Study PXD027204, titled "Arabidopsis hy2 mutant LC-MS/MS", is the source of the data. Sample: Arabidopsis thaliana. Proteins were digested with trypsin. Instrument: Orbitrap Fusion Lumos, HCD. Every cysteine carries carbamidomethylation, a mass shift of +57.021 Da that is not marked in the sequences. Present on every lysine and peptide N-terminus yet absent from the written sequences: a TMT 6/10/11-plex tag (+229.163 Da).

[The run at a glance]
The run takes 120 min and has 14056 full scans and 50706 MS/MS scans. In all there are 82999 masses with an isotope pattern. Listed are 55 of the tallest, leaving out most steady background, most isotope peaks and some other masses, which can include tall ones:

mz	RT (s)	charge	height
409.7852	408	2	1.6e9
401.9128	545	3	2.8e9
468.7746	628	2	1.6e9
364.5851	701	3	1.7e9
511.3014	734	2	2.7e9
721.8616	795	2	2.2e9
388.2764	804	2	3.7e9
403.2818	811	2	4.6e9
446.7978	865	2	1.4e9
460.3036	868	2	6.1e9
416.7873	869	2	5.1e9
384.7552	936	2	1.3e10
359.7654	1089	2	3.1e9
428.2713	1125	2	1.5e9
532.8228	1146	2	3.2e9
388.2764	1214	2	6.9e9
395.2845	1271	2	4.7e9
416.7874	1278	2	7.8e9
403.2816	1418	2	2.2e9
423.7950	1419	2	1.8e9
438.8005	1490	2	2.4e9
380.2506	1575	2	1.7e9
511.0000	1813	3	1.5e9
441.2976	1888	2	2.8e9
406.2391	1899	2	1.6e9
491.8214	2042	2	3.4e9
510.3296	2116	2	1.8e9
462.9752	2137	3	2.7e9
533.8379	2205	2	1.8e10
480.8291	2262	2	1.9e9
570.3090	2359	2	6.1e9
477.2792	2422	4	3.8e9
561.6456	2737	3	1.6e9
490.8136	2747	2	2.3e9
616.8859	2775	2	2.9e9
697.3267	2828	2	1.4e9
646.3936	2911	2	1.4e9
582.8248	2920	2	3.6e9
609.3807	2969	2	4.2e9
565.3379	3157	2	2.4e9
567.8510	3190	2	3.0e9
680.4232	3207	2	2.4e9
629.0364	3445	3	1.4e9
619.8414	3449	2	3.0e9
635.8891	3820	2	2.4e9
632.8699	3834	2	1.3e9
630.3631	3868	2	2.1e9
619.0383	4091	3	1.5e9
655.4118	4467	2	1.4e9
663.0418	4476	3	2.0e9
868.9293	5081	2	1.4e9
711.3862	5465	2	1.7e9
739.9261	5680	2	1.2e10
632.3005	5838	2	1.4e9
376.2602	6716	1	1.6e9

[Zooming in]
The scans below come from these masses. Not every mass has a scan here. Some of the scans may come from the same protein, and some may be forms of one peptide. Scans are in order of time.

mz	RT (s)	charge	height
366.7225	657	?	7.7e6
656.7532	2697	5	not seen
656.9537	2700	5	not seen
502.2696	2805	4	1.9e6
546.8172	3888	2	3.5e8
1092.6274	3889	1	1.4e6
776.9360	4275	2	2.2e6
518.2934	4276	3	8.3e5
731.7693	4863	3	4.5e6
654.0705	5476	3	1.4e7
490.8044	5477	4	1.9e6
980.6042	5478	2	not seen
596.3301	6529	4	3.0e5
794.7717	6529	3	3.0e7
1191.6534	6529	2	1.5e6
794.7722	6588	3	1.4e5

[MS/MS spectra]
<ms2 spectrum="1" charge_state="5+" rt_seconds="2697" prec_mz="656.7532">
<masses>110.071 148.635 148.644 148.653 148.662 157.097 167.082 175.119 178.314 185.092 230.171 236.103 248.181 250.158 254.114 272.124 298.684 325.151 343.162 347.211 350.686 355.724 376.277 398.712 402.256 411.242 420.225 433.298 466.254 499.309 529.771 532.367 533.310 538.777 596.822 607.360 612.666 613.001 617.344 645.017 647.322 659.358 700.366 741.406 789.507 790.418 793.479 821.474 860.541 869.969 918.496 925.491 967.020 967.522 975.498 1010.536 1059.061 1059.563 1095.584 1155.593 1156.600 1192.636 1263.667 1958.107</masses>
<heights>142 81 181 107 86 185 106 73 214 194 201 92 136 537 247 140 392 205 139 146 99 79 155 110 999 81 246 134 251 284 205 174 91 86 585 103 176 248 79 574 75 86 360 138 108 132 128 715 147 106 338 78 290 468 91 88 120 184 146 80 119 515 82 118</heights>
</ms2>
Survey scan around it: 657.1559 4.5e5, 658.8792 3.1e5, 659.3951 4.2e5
Fragment matches: y1 +R = 175.119; y4 +PHG = 466.254; y6 +PH = 700.366; y6 2+ = 350.686; y10 = 1095.584; y11 +P = 1192.636; y11 2+ = 596.822; y12 +A = 1263.667; y16 2+ = 869.969; y17 2+ +P = 918.496; y17 3+ = 612.666; y18 2+ +P = 967.020; y18 3+ = 645.017; y19 2+ +S = 1010.536; y20 2+ +P = 1059.061; b2 +TA = 402.256; b3 +P = 499.309; b6 +PPQ = 821.474; y7-NH3 2+ = 398.712; a6 = 793.479; internal PS-CO = 157.097; internal PS-H2O = 167.082; internal PS = 185.092; internal PSS-H2O = 254.114; internal PSS = 272.124; internal PSSA = 343.162; internal PPPQ = 420.225; internal PPPQI = 533.310; Imm-H = 110.071; whole tag = 230.171; y17 3+ iso1 = 613.001; y18 2+ iso1 = 967.522; y20 2+ iso1 = 1059.563
Best match: TAPPPQPSSAPSPPPQIHAPPGQLPHPHGR
Confidence: high
Protein: Metacaspase-1 (AMC1, Q7XJE6)

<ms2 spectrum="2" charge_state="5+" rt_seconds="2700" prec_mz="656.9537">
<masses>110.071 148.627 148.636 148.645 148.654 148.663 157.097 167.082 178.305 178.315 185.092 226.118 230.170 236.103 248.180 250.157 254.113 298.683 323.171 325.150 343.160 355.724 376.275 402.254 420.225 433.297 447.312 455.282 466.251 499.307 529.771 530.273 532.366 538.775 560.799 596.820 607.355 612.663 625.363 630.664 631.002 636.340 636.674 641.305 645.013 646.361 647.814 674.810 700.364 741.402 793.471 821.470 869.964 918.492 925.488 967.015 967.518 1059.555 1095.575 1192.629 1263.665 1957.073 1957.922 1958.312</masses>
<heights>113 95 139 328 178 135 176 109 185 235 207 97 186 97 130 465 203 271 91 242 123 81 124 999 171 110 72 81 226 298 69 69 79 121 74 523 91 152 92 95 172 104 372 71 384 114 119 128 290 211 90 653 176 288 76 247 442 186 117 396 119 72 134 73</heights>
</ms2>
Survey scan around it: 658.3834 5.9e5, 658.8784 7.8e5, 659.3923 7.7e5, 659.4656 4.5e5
Fragment matches: y4 = 466.251; y6 +PH = 700.364; y10 = 1095.575; y11 +P = 1192.629; y11 2+ = 596.820; y12 +A = 1263.665; y16 2+ = 869.964; y17 2+ +P = 918.492; y17 3+ = 612.663; y18 2+ +P = 967.015; y18 3+ = 645.013; b2 +TA = 402.254; b3 +P = 499.307; b6 +PPQ = 821.470; a6 = 793.471; internal PS-CO = 157.097; internal PS-H2O = 167.082; internal PS = 185.092; internal PQ = 226.118; internal PPQ = 323.171; internal PSSA = 343.160; internal PPPQ = 420.225; Imm-H = 110.071; whole tag = 230.170; y18 2+ iso1 = 967.518
Best match: TAPPPQPSSAPSPPPQIHAPPGQLPHPHGR selected as M+1
Confidence: high
Protein: Metacaspase-1 (AMC1, Q7XJE6)

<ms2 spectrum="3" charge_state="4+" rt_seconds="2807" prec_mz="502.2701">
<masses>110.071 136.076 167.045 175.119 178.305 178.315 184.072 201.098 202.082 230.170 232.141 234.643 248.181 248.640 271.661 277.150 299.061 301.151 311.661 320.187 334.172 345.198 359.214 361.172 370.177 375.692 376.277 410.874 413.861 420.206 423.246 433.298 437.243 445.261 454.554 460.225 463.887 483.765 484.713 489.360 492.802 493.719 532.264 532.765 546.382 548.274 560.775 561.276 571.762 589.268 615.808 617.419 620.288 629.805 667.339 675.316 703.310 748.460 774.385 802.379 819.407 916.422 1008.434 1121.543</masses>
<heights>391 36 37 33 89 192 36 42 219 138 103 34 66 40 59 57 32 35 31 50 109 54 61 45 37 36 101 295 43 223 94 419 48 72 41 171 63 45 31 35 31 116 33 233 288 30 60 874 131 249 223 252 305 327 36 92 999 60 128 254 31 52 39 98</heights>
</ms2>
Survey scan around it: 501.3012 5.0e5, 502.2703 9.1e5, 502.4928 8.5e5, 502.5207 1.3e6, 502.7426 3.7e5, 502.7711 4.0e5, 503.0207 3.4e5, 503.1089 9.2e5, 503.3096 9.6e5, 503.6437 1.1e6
Fragment matches: y1 +K = 376.277; y2 +G = 433.298; y3 +I = 546.382; y4 +A = 617.419; y5 +M = 748.460; b7 2+ = 532.765; b8 +G = 1121.543; b8 2+ = 561.276; b9 2+ +H = 629.805; b9 3+ = 420.206; b10 3+ +M = 463.887; Imm-H = 110.071; whole tag = 230.170
Best match: SREEAFDGHMAIGK
Confidence: high
Protein: Uncharacterized TPR repeat-containing protein At2g32450 (At2g32450, Q8S8L9)

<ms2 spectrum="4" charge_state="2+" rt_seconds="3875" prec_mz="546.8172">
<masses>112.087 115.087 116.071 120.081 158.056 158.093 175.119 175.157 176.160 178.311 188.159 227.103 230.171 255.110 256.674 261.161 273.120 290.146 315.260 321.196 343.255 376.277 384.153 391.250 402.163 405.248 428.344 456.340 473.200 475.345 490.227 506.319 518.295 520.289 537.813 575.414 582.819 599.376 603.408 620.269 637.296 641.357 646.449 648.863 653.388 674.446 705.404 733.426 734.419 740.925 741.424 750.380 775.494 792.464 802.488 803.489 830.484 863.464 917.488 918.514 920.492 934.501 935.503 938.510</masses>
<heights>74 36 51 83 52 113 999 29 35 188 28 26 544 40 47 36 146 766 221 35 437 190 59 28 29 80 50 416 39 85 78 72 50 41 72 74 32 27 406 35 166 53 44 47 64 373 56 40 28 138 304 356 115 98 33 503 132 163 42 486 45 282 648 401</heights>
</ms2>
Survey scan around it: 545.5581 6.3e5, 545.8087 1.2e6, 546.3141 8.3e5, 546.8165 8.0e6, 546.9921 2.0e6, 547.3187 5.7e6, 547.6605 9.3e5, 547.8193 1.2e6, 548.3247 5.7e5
Fragment matches: y1 +R = 175.119; y2 +D = 290.146; y4 +AE = 490.227; y5 +F = 637.296; y6 +L = 750.380; b1 +L = 343.255; b2 +L = 456.340; b3 +F = 603.408; b4 +A = 674.446; b5 +E = 803.489; b6 +D = 918.514; y1-NH3 = 158.093; y2-NH3 = 273.120; y3-NH3 = 402.163; y4-NH3 = 473.200; y5-NH3 = 620.269; a1 = 315.260; a2 = 428.344; a3 = 575.414; a4 = 646.449; a5 = 775.494; p-H2O 2+ = 537.813; internal LF = 261.161; Imm-R-NH3 = 112.087; Imm-F = 120.081; whole tag = 230.171
Best match: LLFAEDR
Confidence: very high
Protein: Rhodanese-like domain-containing protein 4, chloroplastic (STR4, Q9M158)

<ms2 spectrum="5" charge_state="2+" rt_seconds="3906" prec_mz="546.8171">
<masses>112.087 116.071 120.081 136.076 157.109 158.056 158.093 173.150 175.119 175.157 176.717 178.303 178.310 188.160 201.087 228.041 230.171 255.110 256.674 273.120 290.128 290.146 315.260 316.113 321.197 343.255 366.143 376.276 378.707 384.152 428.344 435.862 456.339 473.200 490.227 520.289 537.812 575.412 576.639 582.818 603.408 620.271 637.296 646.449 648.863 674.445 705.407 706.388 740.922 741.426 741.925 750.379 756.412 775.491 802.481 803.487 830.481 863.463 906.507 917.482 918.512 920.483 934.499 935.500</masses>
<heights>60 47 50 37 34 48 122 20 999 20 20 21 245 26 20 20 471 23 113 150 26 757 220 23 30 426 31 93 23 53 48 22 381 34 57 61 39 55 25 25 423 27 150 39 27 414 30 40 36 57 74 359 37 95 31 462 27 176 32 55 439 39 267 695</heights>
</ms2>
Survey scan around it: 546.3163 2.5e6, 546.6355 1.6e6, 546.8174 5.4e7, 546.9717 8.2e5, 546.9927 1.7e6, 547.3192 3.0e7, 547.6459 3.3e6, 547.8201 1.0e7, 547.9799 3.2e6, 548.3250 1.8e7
The same precursor as scan 4. Recurring here: that scan's b4, b5, b6, y1, y2, y4, y5 and y6.
Fragment matches: y1 +R = 175.119; y2 +D = 290.146; y4 +AE = 490.227; y5 +F = 637.296; y6 +L = 750.379; b1 +L = 343.255; b2 +L = 456.339; b3 +F = 603.408; b4 +A = 674.445; b5 +E = 803.487; b6 +D = 918.512; y1-H2O = 157.109; y1-NH3 = 158.093; y2-NH3 = 273.120; y4-NH3 = 473.200; y5-NH3 = 620.271; a1 = 315.260; a2 = 428.344; a3 = 575.412; a4 = 646.449; a5 = 775.491; p-H2O 2+ = 537.812; internal AE = 201.087; internal AED = 316.113; Imm-R-NH3 = 112.087; Imm-F = 120.081; whole tag = 230.171
Best match: LLFAEDR
Confidence: very high
Protein: Rhodanese-like domain-containing protein 4, chloroplastic (STR4, Q9M158)

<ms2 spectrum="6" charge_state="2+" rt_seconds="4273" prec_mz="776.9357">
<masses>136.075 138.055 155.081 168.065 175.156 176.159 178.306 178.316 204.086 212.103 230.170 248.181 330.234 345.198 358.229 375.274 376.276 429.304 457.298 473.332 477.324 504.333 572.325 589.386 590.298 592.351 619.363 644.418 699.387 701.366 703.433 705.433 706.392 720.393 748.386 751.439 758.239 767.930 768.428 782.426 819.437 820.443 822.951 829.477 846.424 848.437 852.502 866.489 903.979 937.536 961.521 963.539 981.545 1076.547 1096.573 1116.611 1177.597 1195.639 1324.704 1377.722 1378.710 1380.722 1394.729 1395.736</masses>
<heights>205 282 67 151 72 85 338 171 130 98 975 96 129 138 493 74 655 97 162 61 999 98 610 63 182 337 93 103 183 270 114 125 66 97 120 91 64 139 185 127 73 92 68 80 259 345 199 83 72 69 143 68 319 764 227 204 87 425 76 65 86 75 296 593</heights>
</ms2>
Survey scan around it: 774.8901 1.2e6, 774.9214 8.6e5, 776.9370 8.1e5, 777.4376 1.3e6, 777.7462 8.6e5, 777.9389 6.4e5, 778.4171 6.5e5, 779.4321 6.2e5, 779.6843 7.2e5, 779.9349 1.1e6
Fragment matches: y1 +K = 376.276; y2 +T = 477.324; y3 +N[Deamidated] = 592.351; y4 +L = 705.433; y5 +F = 852.502; y6 +E = 981.545; y7 +D = 1096.573; y8 +V = 1195.639; b1 +Q = 358.229; b2 +V = 457.298; b3 +D = 572.325; b4 +E = 701.366; b5 +F = 848.437; b6 +L = 961.521; b7 +N[Deamidated] = 1076.547; b8 +T = 1177.597; y6-H2O = 963.539; a1 = 330.234; a2 = 429.304; a5 = 820.443; p-H2O 2+ = 767.930; p-NH3 2+ = 768.428; whole tag = 230.170
Best match: QVDEFLN[Deamidated]TK
Confidence: very high
Protein: Rhodanese-like domain-containing protein 4, chloroplastic (STR4, Q9M158)

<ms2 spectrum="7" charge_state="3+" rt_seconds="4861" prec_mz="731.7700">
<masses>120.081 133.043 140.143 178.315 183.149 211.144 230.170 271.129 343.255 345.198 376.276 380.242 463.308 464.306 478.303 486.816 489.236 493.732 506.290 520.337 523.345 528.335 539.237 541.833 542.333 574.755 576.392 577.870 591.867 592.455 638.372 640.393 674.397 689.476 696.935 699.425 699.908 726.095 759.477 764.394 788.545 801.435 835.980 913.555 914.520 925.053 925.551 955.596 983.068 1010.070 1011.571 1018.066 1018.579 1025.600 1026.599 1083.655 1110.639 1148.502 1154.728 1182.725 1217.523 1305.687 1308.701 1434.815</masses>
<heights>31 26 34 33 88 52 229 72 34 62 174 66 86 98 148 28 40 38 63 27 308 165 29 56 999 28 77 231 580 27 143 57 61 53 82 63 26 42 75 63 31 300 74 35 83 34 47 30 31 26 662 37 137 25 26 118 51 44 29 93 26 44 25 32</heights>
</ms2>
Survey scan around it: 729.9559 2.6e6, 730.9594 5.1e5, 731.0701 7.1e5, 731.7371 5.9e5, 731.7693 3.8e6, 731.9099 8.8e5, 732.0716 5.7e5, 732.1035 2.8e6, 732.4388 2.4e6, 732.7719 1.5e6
Fragment matches: y1 +K = 376.276; y2 +F = 523.345; y3 +D = 638.372; y4 +Y = 801.435; y5 +I = 914.520; y6 +P = 1011.571; y6 2+ = 506.290; y7 +V = 1110.639; y10 +PVQ = 1434.815; y12 2+ +GK = 925.053; b1 +D = 345.198; b3 +GK = 759.477; b3 2+ = 380.242; b5 +PV = 955.596; b5 2+ = 478.303; b6 +Q = 1083.655; b6 2+ = 542.333; b7 +V = 1182.725; b7 2+ = 591.867; b8 2+ +P = 640.393; b9 2+ +I = 696.935; b11 2+ +YD = 835.980; a7 = 1154.728; p-NH3 3+ = 726.095; internal PI-CO = 183.149; internal PI = 211.144; internal PIYD = 489.236; Imm-F = 120.081; whole tag = 230.170; y12 2+ iso1 = 925.551
Best match: DGKPVQVPIYDFK
Confidence: very high
Protein: Inorganic pyrophosphatase TTM1 (TTM1, Q9C9B9)

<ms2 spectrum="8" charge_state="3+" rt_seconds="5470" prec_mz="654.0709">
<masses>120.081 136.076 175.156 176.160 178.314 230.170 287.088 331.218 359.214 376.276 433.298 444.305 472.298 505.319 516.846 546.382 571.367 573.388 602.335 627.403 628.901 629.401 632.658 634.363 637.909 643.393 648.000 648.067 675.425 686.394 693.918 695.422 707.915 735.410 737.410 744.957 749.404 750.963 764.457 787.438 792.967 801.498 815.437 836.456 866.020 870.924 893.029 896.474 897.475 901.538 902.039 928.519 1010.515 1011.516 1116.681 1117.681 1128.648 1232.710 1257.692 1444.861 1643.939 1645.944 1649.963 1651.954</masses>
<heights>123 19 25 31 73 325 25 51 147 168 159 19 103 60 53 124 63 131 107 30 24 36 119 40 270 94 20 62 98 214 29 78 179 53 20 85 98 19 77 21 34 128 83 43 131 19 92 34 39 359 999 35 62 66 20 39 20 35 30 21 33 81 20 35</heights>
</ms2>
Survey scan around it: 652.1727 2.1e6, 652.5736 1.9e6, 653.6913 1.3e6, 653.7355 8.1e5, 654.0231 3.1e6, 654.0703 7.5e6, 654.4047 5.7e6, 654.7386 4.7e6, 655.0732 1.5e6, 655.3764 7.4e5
Fragment matches: y1 +K = 376.276; y2 +G = 433.298; y3 +I = 546.382; y4 +E = 675.425; y5 2+ +K = 516.846; y6 2+ +L = 573.388; y7 2+ +E = 637.909; y8 2+ +D = 695.422; y9 2+ +V = 744.957; y10 2+ +L = 801.498; b1 +E = 359.214; b2 +L = 472.298; b3 +V = 571.367; b4 +D = 686.394; b5 +E = 815.437; b6 +L = 928.519; b7 2+ +K = 643.393; b8 2+ +E = 707.915; b9 2+ +I = 764.457; b10 2+ +G = 792.967; y7-H2O 2+ = 628.901; y7-NH3 2+ = 629.401; a1 = 331.218; a2 = 444.305; a5 = 787.438; p-H2O 3+ = 648.067; whole tag = 230.170
Best match: ELVDELKEIGK
Confidence: very high
Protein: Rhodanese-like domain-containing protein 4, chloroplastic (STR4, Q9M158)
Probable co-eluting peptide: TAAEFFNLTTEEK, 3+, precursor 653.69. Ions: y2 = 505.319; b4 = 602.335; y3 = 634.363; y4 = 735.410; b5 = 749.404; y5 = 836.456; b6 = 896.474; b7 = 1010.515

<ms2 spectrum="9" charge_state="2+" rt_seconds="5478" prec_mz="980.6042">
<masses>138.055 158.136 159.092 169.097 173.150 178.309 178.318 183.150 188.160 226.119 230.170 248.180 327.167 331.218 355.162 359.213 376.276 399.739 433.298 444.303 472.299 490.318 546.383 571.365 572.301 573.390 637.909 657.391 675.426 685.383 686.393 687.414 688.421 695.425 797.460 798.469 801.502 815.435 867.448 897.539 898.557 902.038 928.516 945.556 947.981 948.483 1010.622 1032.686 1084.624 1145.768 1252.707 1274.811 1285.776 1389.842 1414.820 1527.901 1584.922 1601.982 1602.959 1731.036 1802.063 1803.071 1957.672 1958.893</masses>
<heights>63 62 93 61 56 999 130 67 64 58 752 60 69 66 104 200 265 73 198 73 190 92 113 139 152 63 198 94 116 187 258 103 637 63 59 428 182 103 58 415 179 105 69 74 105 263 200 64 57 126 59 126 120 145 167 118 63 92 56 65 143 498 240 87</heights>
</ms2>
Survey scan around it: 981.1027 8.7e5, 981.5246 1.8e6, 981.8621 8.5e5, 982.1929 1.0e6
The same neutral mass as scan 8, at another charge and at about the same time. The peaks in common include scan 8's y1, y2, y3, y4, y6 2+, y7 2+, y8 2+ and y10 2+.
Fragment matches: y1 +K = 376.276; y2 +G = 433.298; y3 +I = 546.383; y4 +E = 675.426; y5 +K = 1032.686; y6 +L = 1145.768; y6 2+ = 573.390; y7 +E = 1274.811; y7 2+ = 637.909; y8 +D = 1389.842; y8 2+ = 695.425; y10 +LV = 1601.982; y10 2+ = 801.502; b1 +E = 359.213; b2 +L = 472.299; b3 +V = 571.365; b4 +D = 686.393; b5 +E = 815.435; b6 +L = 928.516; b7 +K = 1285.776; b8 +E = 1414.820; b9 +I = 1527.901; b10 +G = 1584.922; a1 = 331.218; a2 = 444.303; whole tag = 230.170
Best match: ELVDELKEIGK
Confidence: very high
Protein: Rhodanese-like domain-containing protein 4, chloroplastic (STR4, Q9M158)

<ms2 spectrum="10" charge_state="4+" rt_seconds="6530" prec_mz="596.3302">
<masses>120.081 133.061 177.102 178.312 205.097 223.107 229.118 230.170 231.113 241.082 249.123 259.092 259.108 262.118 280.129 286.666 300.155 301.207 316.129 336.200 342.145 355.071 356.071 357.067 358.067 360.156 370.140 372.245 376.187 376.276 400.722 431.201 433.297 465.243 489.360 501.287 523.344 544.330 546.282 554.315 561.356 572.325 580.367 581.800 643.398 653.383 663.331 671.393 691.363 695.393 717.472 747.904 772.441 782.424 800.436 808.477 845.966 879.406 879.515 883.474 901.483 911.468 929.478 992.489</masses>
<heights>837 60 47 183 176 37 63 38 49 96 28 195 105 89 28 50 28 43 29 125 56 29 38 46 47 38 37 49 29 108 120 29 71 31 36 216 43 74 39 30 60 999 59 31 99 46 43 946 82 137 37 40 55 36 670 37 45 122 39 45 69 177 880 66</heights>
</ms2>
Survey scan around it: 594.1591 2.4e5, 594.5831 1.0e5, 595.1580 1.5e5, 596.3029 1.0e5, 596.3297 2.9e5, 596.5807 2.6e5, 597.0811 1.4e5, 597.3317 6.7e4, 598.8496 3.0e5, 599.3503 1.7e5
Fragment matches: y1 +K = 376.276; y2 +F = 523.344; y3 +G = 580.367; y4 +N[Deamidated] = 695.393; y5 +L = 808.477; y6 +A = 879.515; b4 = 663.331; b6 +SE = 879.406; b7 +L = 992.489; Imm-F = 120.081; whole tag = 230.170
Best match: FDGNSELVAELVALN[Deamidated]GFK
Confidence: very high
Protein: Rhodanese-like domain-containing protein 4, chloroplastic (STR4, Q9M158)

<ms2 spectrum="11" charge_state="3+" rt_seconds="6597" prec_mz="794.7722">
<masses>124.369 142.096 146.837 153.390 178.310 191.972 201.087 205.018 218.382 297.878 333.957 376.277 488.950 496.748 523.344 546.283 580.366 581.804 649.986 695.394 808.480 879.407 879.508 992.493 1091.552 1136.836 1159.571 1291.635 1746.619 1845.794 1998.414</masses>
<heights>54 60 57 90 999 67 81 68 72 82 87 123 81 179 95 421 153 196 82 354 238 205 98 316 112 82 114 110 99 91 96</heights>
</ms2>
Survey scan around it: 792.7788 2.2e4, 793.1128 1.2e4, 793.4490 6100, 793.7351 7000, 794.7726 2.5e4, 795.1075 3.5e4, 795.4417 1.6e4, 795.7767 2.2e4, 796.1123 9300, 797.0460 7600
The same neutral mass as scan 10, in a different charge state. Shared peaks include scan 10's b6, b7, y1, y2, y3, y4, y5 and y6.
Fragment matches: y1 +K = 376.277; y2 +F = 523.344; y3 +G = 580.366; y4 +N[Deamidated] = 695.394; y5 +L = 808.480; y6 +A = 879.508; b6 = 879.407; b7 +L = 992.493; b8 +V = 1091.552; b10 +AE = 1291.635
Best match: FDGNSELVAELVALN[Deamidated]GFK
Confidence: very high
Protein: Rhodanese-like domain-containing protein 4, chloroplastic (STR4, Q9M158)

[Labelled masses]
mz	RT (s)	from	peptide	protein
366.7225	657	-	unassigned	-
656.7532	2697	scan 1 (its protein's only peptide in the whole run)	TAPPPQPSSAPSPPPQIHAPPGQLPHPHGR	AMC1 (rests on one peptide)
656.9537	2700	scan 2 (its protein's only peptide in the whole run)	TAPPPQPSSAPSPPPQIHAPPGQLPHPHGR selected as M+1	AMC1 (rests on one peptide)
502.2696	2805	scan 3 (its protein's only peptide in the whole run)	SREEAFDGHMAIGK	At2g32450 (rests on one peptide)
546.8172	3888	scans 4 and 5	LLFAEDR	STR4
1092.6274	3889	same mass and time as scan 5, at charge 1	LLFAEDR	STR4
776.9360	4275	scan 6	QVDEFLN[Deamidated]TK	STR4
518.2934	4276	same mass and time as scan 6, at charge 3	QVDEFLN[Deamidated]TK	STR4
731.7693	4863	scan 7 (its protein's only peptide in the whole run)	DGKPVQVPIYDFK	TTM1 (rests on one peptide)
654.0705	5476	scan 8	ELVDELKEIGK	STR4
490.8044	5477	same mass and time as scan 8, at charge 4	ELVDELKEIGK	STR4
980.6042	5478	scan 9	ELVDELKEIGK	STR4
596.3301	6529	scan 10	FDGNSELVAELVALN[Deamidated]GFK	STR4
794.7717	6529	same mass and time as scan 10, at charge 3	FDGNSELVAELVALN[Deamidated]GFK	STR4
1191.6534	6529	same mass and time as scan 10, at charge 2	FDGNSELVAELVALN[Deamidated]GFK	STR4
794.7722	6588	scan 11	FDGNSELVAELVALN[Deamidated]GFK	STR4

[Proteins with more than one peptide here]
- Scans 4, 5, 6, 8, 9, 10 and 11: 4 peptides of Rhodanese-like domain-containing protein 4, chloroplastic (STR4, Q9M158). These scans cover residues 209-226, 317-323, 329-337 and 342-352 of its 466 residues.